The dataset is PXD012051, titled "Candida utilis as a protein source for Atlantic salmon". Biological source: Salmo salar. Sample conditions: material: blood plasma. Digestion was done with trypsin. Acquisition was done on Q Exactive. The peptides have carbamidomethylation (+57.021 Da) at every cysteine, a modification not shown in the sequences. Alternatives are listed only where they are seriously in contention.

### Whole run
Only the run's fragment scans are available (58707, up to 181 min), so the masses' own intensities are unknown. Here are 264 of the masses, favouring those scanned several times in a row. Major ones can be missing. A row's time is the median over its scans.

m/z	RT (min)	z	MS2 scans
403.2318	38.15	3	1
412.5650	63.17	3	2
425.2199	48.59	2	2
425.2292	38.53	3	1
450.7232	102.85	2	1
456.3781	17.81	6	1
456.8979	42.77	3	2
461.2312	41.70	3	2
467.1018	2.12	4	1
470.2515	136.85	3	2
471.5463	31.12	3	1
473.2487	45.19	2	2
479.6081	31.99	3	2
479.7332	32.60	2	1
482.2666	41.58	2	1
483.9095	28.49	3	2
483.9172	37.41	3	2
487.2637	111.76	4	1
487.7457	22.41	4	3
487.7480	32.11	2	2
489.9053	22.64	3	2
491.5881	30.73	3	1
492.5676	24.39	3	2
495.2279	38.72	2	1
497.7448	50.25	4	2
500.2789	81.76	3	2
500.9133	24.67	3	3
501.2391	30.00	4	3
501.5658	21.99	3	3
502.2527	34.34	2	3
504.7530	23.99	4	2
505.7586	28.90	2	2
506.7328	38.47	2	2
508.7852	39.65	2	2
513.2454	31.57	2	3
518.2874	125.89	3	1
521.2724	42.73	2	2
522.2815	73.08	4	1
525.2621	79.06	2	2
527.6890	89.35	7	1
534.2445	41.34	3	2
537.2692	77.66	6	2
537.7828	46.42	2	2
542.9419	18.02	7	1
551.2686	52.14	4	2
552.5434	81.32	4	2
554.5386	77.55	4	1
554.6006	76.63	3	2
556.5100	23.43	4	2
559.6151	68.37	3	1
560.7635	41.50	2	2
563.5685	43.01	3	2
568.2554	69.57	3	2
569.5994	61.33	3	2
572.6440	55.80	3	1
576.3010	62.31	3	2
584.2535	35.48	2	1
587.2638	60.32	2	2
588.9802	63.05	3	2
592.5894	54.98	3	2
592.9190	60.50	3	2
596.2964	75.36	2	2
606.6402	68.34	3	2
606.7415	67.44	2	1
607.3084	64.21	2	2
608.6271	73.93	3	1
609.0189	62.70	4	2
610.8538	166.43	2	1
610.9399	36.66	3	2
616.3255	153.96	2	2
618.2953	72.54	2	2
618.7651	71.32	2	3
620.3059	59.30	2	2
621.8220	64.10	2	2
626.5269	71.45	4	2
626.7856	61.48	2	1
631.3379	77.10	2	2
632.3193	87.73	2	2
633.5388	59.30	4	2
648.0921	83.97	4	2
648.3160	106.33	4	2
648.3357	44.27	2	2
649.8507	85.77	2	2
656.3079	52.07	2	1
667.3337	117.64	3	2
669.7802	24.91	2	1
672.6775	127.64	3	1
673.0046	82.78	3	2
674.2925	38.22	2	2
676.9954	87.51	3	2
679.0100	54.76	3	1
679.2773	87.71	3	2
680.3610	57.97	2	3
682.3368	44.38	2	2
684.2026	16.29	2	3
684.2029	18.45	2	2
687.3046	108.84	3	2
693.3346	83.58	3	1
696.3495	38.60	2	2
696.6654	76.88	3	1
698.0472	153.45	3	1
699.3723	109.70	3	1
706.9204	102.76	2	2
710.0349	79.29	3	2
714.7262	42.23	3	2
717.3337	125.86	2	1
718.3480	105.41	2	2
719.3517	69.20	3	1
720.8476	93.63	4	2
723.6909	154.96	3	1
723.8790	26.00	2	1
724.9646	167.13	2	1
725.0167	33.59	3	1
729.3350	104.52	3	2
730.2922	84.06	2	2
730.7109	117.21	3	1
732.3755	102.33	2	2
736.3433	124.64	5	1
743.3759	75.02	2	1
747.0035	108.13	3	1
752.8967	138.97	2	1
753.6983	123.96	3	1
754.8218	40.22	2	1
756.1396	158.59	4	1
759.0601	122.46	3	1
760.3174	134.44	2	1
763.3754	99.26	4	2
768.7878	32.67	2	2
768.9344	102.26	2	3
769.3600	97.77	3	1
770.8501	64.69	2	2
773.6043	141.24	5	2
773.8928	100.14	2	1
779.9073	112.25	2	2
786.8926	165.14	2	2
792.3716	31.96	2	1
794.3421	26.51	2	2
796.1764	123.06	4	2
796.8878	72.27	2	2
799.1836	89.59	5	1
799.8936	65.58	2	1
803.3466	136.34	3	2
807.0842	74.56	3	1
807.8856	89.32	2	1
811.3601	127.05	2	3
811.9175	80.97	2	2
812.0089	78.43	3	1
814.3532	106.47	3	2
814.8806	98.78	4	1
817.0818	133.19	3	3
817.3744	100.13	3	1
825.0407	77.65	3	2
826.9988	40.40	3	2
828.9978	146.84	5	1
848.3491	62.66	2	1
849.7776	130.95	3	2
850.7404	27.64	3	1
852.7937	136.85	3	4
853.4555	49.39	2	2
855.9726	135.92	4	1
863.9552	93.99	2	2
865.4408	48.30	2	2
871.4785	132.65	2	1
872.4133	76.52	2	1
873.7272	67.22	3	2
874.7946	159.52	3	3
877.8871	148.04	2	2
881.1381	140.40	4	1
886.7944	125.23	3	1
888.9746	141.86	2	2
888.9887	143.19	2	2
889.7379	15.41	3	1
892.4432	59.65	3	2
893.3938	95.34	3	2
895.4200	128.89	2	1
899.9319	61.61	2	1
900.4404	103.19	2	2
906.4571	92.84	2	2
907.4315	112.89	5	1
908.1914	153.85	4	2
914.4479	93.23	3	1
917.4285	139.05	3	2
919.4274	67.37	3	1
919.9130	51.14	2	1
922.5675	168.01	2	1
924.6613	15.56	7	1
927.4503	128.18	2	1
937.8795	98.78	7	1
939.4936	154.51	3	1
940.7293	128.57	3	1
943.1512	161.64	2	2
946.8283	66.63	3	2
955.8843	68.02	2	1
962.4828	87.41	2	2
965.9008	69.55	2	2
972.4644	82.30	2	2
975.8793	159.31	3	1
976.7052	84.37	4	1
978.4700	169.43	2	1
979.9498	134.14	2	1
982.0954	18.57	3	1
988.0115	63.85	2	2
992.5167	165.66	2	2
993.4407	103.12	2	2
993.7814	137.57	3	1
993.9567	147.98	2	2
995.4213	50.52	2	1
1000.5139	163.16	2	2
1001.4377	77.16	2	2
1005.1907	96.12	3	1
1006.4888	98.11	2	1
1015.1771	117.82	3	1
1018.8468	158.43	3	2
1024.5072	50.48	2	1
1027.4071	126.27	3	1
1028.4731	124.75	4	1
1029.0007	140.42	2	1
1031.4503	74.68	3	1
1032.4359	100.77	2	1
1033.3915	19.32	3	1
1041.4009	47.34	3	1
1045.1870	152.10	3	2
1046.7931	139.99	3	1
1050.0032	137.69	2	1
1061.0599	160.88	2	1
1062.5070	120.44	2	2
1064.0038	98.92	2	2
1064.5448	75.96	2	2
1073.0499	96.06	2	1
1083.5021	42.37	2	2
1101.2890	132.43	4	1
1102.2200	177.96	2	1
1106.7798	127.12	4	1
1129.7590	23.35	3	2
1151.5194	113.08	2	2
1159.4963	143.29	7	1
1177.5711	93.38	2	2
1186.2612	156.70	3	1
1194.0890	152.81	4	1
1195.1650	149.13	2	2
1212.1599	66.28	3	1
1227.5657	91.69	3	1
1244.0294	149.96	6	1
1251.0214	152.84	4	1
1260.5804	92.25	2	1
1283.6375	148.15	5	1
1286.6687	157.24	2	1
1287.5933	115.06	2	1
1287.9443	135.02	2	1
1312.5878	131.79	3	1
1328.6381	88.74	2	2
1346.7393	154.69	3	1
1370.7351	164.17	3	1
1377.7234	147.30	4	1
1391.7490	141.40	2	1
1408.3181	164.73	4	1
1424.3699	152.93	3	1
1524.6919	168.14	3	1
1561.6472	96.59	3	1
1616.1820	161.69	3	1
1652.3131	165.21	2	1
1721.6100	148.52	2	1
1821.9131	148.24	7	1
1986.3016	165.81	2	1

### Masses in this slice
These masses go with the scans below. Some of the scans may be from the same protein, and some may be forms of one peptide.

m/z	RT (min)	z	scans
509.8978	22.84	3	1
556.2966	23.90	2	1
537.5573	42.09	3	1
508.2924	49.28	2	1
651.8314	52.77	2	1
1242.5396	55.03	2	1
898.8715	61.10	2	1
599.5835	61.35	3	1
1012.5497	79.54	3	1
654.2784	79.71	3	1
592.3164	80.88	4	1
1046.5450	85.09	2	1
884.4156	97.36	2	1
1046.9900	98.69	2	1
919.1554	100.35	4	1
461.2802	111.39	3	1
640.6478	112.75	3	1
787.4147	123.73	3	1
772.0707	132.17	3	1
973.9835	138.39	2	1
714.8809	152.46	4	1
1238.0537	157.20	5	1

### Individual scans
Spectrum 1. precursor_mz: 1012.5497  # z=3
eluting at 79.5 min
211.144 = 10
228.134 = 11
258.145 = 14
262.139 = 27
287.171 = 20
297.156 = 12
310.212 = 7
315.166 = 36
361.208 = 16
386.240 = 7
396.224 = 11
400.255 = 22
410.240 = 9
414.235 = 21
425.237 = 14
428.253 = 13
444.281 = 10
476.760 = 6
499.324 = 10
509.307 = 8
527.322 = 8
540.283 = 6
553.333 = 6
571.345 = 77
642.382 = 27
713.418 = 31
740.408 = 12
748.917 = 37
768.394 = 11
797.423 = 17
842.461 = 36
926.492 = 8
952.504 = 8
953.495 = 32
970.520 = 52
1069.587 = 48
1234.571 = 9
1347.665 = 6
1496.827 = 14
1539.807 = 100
Peptide matches: no confident match

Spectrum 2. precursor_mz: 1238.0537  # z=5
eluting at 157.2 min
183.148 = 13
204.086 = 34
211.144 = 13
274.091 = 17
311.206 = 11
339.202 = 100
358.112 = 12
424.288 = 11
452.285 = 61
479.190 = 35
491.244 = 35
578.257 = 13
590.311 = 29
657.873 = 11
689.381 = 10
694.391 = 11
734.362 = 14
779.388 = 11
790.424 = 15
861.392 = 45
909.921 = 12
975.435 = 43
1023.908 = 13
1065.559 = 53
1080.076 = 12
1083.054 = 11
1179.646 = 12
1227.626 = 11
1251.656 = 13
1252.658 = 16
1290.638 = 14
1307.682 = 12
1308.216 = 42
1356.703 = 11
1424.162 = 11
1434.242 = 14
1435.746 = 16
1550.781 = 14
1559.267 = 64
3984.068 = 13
Peptide matches: not identified

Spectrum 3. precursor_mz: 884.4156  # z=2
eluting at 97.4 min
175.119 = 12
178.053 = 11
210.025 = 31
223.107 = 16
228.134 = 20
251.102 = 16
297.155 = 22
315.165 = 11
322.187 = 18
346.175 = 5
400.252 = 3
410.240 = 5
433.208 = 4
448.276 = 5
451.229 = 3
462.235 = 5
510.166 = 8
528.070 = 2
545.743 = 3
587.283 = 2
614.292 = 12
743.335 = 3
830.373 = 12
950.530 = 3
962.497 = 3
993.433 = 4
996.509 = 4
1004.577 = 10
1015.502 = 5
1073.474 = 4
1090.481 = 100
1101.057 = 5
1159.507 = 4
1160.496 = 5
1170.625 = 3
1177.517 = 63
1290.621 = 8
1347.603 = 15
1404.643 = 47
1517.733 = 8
Peptide matches:
1. YSIGGLSPYSEYEFR: 0.99
Fragment matches: 175.119 y1, 223.107 a2, 228.134 internal-IGG, 251.102 b2, 315.165 internal-SIGG, 322.187 y2, 346.175 b3-H2O, 451.229 y3, 545.743 y8++, 614.292 y4, 743.335 y5, 830.373 y6, 993.433 y7, 1090.481 y8, 1159.507 y9-H2O, 1160.496 y9-NH3, 1177.517 y9, 1404.643 y12, 1517.733 y13

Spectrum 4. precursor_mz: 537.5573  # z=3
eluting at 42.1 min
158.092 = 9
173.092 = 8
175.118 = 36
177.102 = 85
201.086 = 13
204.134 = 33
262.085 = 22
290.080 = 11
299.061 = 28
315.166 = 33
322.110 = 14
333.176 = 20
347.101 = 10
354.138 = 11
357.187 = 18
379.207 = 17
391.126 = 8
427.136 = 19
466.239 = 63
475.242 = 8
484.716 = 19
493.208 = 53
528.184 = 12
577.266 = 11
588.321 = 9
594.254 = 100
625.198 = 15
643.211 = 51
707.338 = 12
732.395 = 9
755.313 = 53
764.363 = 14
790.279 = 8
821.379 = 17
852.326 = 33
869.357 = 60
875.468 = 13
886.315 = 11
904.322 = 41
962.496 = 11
Peptide matches:
1. CEHTDFGGLTCEGK: 0.99
Fragment matches: 204.134 y2, 262.085 a2, 290.080 b2, 315.166 y3-H2O, 322.110 b5++, 333.176 y3, 347.101 internal-CEG, 354.138 internal-HTD, 391.126 internal-TCE, 427.136 b3, 493.208 y4, 528.184 b4, 594.254 y5, 625.198 b5-H2O, 643.211 b5, 707.338 y6, 764.363 y7, 790.279 b6, 821.379 y8, 886.315 b8-H2O, 904.322 b8

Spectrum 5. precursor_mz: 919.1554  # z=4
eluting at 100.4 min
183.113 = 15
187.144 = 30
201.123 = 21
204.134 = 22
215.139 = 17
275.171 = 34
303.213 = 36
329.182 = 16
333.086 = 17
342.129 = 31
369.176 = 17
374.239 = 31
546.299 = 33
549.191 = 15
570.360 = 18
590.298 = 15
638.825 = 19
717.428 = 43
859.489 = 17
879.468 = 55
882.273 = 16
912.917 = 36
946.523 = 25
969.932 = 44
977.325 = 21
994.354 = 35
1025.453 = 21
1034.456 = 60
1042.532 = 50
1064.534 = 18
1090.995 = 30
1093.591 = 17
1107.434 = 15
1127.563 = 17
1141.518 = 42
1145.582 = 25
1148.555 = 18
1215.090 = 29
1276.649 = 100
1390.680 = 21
Peptide matches:
1. FDNGDCGDLLGEVTIEDCCLNPHYGYIGADRK: 0.90
Fragment matches: 183.113 internal-VT-H2O, 187.144 internal-TI-CO, 201.123 internal-VT, 215.139 internal-TI, 303.213 y2, 333.086 internal-GDC, 546.299 y5, 549.191 b5, 590.298 y10++, 638.825 y11++, 879.468 y8, 969.932 y16++, 977.325 b9-NH3, 994.354 b9, 1025.453 y17-H2O++, 1034.456 y17++, 1042.532 y9, 1090.995 y18++, 1107.434 b10, 1141.518 y19++, 1276.649 y11, 1390.680 y12

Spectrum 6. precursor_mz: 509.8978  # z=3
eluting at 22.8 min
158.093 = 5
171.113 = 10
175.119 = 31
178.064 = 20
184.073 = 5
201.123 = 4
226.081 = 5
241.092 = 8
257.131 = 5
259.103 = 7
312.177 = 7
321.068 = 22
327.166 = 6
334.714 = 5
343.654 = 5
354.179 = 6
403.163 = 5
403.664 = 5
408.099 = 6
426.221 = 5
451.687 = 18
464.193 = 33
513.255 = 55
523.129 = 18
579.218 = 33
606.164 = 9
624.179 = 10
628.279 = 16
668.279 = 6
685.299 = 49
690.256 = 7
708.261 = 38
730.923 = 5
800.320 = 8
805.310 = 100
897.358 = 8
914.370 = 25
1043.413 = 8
Peptide matches:
1. IGNSLENDGN[Deamidated]SNHR: 0.99
Fragment matches: 158.093 y1-NH3, 171.113 b2, 175.119 y1, 241.092 internal-GNS-H2O, 257.131 y4++, 259.103 internal-GNS, 312.177 y2, 354.179 b4-H2O, 426.221 y3, 513.255 y4, 628.279 y5, 668.279 y6-NH3, 685.299 y6, 800.320 y7, 914.370 y8, 1043.413 y9

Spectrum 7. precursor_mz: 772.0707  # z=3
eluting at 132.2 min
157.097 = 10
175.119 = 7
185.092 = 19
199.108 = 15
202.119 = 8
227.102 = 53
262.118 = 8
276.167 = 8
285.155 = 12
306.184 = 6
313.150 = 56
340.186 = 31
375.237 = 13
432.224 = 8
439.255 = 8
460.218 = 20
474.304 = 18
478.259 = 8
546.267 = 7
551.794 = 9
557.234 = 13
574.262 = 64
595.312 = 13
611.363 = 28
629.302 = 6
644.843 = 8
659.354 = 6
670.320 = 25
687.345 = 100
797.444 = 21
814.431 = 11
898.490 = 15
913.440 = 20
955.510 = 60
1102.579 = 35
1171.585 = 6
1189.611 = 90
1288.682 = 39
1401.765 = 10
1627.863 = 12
Peptide matches: not identified

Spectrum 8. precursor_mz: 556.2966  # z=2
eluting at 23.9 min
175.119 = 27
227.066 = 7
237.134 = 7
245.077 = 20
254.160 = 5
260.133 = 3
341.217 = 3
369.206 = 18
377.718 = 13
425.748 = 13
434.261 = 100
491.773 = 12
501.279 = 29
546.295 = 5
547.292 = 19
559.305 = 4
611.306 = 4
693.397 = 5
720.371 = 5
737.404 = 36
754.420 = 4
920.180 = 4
Peptide matches:
1. EDLPRPTQR: 0.90
Fragment matches: 175.119 y1, 227.066 b2-H2O, 245.077 b2, 254.160 internal-PR, 369.206 y6-NH3++, 377.718 y6++, 425.748 y7-NH3++, 434.261 y7++, 491.773 y8++, 501.279 y4, 547.292 parent-H2O++, 611.306 b5, 737.404 y6-NH3, 754.420 y6

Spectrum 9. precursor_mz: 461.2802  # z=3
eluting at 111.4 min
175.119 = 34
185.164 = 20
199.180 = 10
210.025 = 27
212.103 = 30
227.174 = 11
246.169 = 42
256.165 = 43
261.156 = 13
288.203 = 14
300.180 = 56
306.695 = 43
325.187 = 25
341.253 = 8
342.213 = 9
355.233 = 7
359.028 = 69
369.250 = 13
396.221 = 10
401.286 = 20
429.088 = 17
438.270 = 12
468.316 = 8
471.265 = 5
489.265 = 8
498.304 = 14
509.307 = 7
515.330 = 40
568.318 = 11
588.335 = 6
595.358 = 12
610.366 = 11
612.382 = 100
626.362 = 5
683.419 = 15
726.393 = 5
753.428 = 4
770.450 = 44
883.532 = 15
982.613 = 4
Peptide matches:
1. NLAIVWAPNLLR at M+2: 0.98
Fragment matches: 175.119 y1, 288.203 y2, 306.695 y5++, 325.187 internal-PNL, 342.213 y6++, 396.221 internal-APNL, 401.286 y3, 438.270 internal-PNLL, 498.304 y4-NH3, 515.330 y4, 595.358 y5-NH3, 612.382 y5, 683.419 y6

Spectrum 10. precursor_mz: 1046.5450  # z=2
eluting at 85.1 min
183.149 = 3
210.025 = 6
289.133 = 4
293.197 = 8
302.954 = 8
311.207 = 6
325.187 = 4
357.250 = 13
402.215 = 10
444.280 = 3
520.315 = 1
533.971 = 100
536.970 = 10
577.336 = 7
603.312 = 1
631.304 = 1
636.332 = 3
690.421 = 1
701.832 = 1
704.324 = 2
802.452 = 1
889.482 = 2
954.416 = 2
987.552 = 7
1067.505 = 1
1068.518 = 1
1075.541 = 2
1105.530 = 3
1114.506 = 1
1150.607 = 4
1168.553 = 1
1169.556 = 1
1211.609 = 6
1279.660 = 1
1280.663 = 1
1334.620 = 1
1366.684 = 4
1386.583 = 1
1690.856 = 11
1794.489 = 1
Peptide matches:
1. KCIPNLSEYPEAIGYPIK: 0.99
Fragment matches: 289.133 b2, 325.187 internal-IPN, 357.250 y3, 402.215 b3, 520.315 y4, 577.336 y5, 631.304 internal-PEAIGY, 690.421 y6, 701.832 b12++, 704.324 internal-PNLSEY, 987.552 y9, 1105.530 b9, 1150.607 y10, 1279.660 y11, 1280.663 y11 13C, 1366.684 y12, 1690.856 y15

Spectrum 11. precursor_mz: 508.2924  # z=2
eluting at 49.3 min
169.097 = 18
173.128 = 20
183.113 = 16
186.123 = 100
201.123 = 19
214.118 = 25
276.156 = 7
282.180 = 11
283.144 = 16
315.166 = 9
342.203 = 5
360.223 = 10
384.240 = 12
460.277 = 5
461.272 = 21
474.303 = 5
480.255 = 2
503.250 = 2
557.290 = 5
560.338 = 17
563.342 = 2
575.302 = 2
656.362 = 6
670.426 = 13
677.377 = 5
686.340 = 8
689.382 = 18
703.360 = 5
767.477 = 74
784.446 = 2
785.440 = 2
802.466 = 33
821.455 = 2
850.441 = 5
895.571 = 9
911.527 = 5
Peptide matches:
1. NVLEVTNVK: 0.99
Fragment matches: 173.128 internal-VT-CO, 183.113 internal-VT-H2O, 186.123 a2, 201.123 internal-VT, 214.118 b2, 315.166 internal-VTN, 342.203 internal-VLE, 360.223 y3, 461.272 y4, 560.338 y5, 656.362 b6, 689.382 y6, 785.440 y7-NH3, 802.466 y7

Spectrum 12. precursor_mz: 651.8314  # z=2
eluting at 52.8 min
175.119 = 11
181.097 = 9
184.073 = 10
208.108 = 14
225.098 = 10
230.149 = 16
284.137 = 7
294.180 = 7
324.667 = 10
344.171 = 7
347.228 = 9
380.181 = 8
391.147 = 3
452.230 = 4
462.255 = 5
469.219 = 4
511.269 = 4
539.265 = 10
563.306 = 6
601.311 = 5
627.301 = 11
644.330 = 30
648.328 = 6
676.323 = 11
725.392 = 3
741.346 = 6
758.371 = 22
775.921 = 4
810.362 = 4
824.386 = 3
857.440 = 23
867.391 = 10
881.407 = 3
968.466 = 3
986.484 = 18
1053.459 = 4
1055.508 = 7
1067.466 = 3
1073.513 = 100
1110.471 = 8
Peptide matches:
1. TKSEVNPWWR: 0.99
Fragment matches: 175.119 y1, 230.149 b2, 284.137 internal-PW, 344.171 y2-NH3, 601.311 y9++, 627.301 y4-NH3, 644.330 y4, 741.346 y5-NH3, 758.371 y5, 857.440 y6, 968.466 y7-H2O, 986.484 y7, 1055.508 y8-H2O, 1073.513 y8

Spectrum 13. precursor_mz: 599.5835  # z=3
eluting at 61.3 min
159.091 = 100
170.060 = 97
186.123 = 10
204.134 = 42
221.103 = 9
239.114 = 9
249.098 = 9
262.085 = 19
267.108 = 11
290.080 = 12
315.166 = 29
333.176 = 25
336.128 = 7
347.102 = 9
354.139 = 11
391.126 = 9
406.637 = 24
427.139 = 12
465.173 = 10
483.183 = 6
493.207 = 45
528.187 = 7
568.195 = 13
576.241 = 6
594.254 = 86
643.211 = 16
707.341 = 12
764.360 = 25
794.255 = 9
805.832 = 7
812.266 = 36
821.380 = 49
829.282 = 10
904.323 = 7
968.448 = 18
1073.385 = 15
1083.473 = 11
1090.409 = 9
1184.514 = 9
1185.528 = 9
Compared with scan 4, this peptide measures about 186.08 Da heavier. The peaks in common include that scan's y2, y3, y4, y5, y6, y7 and y8. Moved by the same mass: scan 4's b8 to 1090.409 (b9 here).
Peptide matches:
1. WCEHTDFGGLTCEGK: 0.99
Fragment matches: 159.091 immonium W, 186.123 y2-H2O, 204.134 y2, 221.103 internal-HT-H2O, 239.114 internal-HT, 249.098 internal-EH-H2O, 262.085 internal-TC, 267.108 internal-EH, 290.080 internal-CE, 315.166 y3-H2O, 333.176 y3, 336.128 internal-HTD-H2O, 347.102 internal-CEG, 354.139 internal-HTD, 391.126 internal-TCE, 427.139 internal-CEH, 483.183 internal-EHTD, 493.207 y4, 528.187 internal-CEHT, 576.241 y5-H2O, 594.254 y5, 707.341 y6, 764.360 y7, 805.832 y14++, 821.380 y8, 968.448 y9, 1083.473 y10, 1090.409 b9, 1184.514 y11

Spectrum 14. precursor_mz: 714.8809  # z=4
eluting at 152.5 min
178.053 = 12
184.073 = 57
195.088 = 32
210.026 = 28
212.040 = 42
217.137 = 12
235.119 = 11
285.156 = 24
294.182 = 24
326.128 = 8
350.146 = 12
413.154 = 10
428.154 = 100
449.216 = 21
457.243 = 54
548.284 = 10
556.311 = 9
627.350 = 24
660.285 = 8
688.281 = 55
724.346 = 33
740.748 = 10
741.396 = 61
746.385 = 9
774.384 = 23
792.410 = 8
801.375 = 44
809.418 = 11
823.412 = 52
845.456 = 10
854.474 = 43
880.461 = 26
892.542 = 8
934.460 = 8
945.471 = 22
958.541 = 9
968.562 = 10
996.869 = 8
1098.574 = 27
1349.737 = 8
Peptide matches:
1. GHMTNFLPSIPHDVVLMLINAVYFK: 0.99
Fragment matches: 195.088 b2, 235.119 internal-PH, 285.156 internal-NAV, 294.182 y2, 326.128 b3, 350.146 internal-PHD, 449.216 internal-PHDV, 457.243 y3, 548.284 internal-PHDVV, 556.311 y4, 627.350 y5, 688.281 b6, 724.346 b13++, 741.396 y6, 801.375 b7, 823.412 b15++, 854.474 y7, 945.471 b17++

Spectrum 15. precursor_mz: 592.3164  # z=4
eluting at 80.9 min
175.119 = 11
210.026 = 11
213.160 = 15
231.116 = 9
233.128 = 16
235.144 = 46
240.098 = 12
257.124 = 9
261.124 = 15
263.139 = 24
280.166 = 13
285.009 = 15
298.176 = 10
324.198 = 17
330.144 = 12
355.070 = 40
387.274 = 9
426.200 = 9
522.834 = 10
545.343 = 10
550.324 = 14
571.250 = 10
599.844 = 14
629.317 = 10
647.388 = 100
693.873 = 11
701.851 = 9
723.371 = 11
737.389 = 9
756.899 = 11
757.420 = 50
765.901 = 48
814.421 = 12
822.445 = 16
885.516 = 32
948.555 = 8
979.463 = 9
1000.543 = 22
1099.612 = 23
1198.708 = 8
Peptide matches:
1. SEMHPLPSSSIVPLALHQHQR at M+2: 0.55
2. something else: 0.45
Fragment matches: 175.119 y1, 599.844 y10++, 1000.543 y18-NH3++, 1099.612 y9

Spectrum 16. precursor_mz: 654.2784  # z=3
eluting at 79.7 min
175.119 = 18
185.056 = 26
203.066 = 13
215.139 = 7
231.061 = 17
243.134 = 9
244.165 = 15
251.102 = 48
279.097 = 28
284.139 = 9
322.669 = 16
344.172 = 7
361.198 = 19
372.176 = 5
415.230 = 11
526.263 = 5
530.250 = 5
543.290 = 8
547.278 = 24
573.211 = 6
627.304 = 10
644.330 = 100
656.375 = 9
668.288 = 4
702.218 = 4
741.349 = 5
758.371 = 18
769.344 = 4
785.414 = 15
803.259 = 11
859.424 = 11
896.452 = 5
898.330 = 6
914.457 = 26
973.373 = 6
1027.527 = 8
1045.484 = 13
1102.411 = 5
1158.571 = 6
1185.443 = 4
Peptide matches:
1. DDSCSHTLGETNPWWR: 0.99
Fragment matches: 175.119 y1, 203.066 a2, 215.139 internal-TL, 231.061 b2, 284.139 internal-PW, 322.669 y4++, 344.172 y2-NH3, 361.198 y2, 530.250 y3-NH3, 547.278 y3, 627.304 y4-NH3, 644.330 y4, 702.218 b6, 741.349 y5-NH3, 758.371 y5, 803.259 b7, 859.424 y6, 898.330 b8-H2O, 973.373 b9, 1045.484 y8, 1102.411 b10, 1158.571 y9, 1185.443 b11-H2O

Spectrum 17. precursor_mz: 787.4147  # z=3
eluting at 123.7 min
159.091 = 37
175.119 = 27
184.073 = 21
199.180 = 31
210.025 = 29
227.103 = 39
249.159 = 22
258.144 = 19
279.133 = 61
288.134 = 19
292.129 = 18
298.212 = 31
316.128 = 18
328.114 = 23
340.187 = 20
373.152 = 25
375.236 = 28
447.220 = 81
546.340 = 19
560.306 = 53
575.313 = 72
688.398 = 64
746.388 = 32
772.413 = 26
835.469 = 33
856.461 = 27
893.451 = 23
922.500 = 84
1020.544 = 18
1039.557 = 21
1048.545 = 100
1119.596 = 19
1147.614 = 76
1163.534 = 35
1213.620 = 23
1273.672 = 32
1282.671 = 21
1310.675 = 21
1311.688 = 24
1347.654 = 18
Peptide matches:
1. IYLRPEFEVYQSFIAESLR: 0.99
Fragment matches: 175.119 y1, 227.103 internal-PE, 249.159 a2, 292.129 internal-YQ, 375.236 y3, 546.340 b4, 575.313 y5, 688.398 y6, 835.469 y7, 922.500 y8, 1020.544 a8, 1048.545 b8, 1147.614 b9, 1213.620 y10, 1310.675 b10, 1311.688 b10 13C

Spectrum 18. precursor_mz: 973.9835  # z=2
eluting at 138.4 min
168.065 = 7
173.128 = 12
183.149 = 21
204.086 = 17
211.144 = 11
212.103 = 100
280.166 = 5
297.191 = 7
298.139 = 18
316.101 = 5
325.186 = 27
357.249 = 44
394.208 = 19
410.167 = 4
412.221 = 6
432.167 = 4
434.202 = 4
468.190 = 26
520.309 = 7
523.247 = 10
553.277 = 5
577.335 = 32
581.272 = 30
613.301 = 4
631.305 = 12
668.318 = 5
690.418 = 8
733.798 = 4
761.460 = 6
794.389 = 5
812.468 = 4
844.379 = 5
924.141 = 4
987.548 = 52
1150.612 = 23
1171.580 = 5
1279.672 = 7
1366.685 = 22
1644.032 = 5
Relative to scan 10, the neutral mass is about 145.12 Da lighter. Shared peaks include scan 10's y3, y4, y5, y6, y9, y10, y11 and y12.
Peptide matches:
1. CIPN[Ammonia-loss]LSEYPEAIGYPIK: 0.70
2. something else: 0.30
Fragment matches: 183.149 internal-IP-CO, 211.144 internal-IP, 298.139 internal-N[Ammonia-loss]LS, 357.249 y3, 468.190 b4, 520.309 y4, 553.277 a5, 577.335 y5, 581.272 b5, 631.305 internal-PEAIGY, 668.318 b6, 690.418 y6, 761.460 y7, 987.548 y9, 1150.612 y10, 1279.672 y11, 1366.685 y12

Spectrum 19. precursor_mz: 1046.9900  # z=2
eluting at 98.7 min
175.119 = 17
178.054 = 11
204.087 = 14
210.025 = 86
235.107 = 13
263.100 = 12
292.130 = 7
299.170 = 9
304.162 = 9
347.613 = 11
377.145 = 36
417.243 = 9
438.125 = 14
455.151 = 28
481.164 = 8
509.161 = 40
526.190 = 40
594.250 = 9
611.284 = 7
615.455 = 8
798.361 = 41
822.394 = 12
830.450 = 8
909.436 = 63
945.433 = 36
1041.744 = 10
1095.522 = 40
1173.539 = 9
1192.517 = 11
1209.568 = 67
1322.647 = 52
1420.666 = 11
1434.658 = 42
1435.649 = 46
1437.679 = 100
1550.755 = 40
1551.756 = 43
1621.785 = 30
Peptide matches:
1. GDANNAIDLNWSNQYLER: 0.99
Fragment matches: 175.119 y1, 292.130 internal-QY, 299.170 internal-NAI, 304.162 y2, 417.243 y3, 455.151 b5-NH3, 526.190 b6-NH3, 822.394 y6, 909.436 y7, 1095.522 y8, 1192.517 y9-NH3, 1209.568 y9, 1322.647 y10, 1420.666 y11-NH3, 1437.679 y11, 1550.755 y12, 1551.756 y12 13C, 1621.785 y13

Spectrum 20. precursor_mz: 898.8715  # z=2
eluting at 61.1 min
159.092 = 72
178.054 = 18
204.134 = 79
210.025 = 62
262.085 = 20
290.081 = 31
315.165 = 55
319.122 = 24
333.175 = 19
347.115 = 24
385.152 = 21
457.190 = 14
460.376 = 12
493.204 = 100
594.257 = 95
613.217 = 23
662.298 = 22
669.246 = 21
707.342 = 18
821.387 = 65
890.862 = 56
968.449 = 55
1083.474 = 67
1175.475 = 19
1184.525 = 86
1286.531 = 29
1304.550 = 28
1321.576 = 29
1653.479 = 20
Same neutral mass as scan 13, at another charge and at about the same time. Recurring here: that scan's y3, y4, y5, y6, y8, y9, y10 and y11.
Peptide matches:
1. WCEHTDFGGLTCEGK: 0.99
Fragment matches: 159.092 immonium W, 204.134 y2, 262.085 internal-TC, 290.081 internal-CE, 315.165 y3-H2O, 319.122 a2, 333.175 y3, 347.115 b2, 493.204 y4, 594.257 y5, 613.217 b4, 707.342 y6, 821.387 y8, 968.449 y9, 1083.474 y10, 1184.525 y11, 1286.531 b11-H2O, 1304.550 b11, 1321.576 y12

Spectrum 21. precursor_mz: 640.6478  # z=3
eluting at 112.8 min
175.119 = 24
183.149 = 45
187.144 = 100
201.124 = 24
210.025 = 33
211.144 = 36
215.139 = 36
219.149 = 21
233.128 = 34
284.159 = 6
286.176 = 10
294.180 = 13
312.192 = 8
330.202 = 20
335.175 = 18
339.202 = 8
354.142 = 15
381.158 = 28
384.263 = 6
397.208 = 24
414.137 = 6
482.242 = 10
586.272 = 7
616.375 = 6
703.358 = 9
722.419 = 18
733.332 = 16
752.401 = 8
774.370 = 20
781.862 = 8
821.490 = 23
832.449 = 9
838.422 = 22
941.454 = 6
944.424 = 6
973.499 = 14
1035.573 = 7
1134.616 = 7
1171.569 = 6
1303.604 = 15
Peptide matches:
1. TLAAPYAEEYKEQMFK at M+1: 0.90
Fragment matches: 187.144 a2, 215.139 b2, 286.176 b3, 294.180 y2, 339.202 b4-H2O, 733.332 y11++, 781.862 y12++

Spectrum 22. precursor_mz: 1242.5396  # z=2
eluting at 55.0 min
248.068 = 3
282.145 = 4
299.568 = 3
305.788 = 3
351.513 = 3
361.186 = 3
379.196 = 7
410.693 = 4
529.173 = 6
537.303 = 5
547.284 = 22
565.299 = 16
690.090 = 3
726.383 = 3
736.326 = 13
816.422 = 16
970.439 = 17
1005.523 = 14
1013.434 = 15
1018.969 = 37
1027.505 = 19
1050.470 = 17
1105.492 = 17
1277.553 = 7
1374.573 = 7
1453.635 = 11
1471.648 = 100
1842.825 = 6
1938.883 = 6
Peptide matches:
1. SCSNPPPSSVPPGDECPGLGSETR: 0.90
Fragment matches: 248.068 b2, 282.145 internal-PPS, 379.196 internal-PPPS, 529.173 b5-NH3, 565.299 internal-PPPSSV, 736.326 y14++, 816.422 y8, 1013.434 b10, 1105.492 y10, 1277.553 y12, 1453.635 y14-H2O, 1471.648 y14, 1938.883 y19

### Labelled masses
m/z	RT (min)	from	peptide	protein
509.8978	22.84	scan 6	IGNSLENDGN[Deamidated]SNHR	Uncharacterized protein isoform X1 (A0A1S3RWS0)
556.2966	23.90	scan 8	EDLPRPTQR	Properdin (A0A1S3LII4)
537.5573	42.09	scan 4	CEHTDFGGLTCEGK	Properdin (A0A1S3LII4)
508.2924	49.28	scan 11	NVLEVTNVK	Receptor-type tyrosine-protein phosphatase F (A0ABM3CV27)
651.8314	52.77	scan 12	TKSEVNPWWR	Uncharacterized protein isoform X1 (A0A1S3RWS0)
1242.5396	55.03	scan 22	SCSNPPPSSVPPGDECPGLGSETR	Properdin (A0A1S3LII4)
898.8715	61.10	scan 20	WCEHTDFGGLTCEGK	Properdin (A0A1S3LII4)
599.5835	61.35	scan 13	WCEHTDFGGLTCEGK	Properdin (A0A1S3LII4)
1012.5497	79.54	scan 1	unknown	-
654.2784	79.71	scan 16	DDSCSHTLGETNPWWR	Uncharacterized protein isoform X1 (A0A1S3RWS0)
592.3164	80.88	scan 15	SEMHPLPSSSIVPLALHQHQR at M+2 (uncertain)	Rho GTPase-activating protein 33 isoform X1 (A0ABM3EU60), if the peptide is right
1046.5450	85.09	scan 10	KCIPNLSEYPEAIGYPIK	Properdin (A0A1S3LII4)
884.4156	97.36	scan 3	YSIGGLSPYSEYEFR	Receptor-type tyrosine-protein phosphatase F (A0ABM3CV27)
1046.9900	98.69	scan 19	GDANNAIDLNWSNQYLER	Uncharacterized protein isoform X1 (A0A1S3RWS0)
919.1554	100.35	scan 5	FDNGDCGDLLGEVTIEDCCLNPHYGYIGADRK	Properdin (A0A1S3LII4)
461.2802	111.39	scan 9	NLAIVWAPNLLR at M+2	Rho GTPase-activating protein 33 isoform X1 (A0ABM3EU60)
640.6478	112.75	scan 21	TLAAPYAEEYKEQMFK at M+1	Apolipoprotein A-I isoform X1 (A0A1S3NQ06)
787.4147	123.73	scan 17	IYLRPEFEVYQSFIAESLR	a variant or close relative of Alpha-2-antiplasmin-like (A0A1S3RM62)
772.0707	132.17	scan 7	unknown	-
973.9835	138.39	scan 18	CIPN[Ammonia-loss]LSEYPEAIGYPIK (uncertain)	Properdin (A0A1S3LII4), if the peptide is right
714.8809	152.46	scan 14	GHMTNFLPSIPHDVVLMLINAVYFK	Alpha-2-antiplasmin-like (A0A1S3RM62)
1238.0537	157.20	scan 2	unknown	-

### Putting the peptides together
- Scans 3 and 11: 2 peptides of Receptor-type tyrosine-protein phosphatase F (LOC106569653, A0ABM3CV27). These scans cover residues 293-301 and 384-398 of its 1920 residues.
- Scans 4, 5, 8, 10, 13, 20 and 22: 6 peptides of Properdin (LOC106566833, A0A1S3LII4). These scans cover residues 29-60, 203-211, 215-238, 340-354 and 397-414 of its 447 residues. Scan 18 may belong here too.
- Scans 6, 12, 16 and 19: 4 peptides of Uncharacterized protein isoform X1 (LOC106605344, A0A1S3RWS0). These scans cover residues 57-72, 103-116, 225-234 and 377-394 of its 530 residues.
- Scans 14 and 17: 2 peptides of Alpha-2-antiplasmin-like (LOC106603572, A0A1S3RM62) or of its close relatives.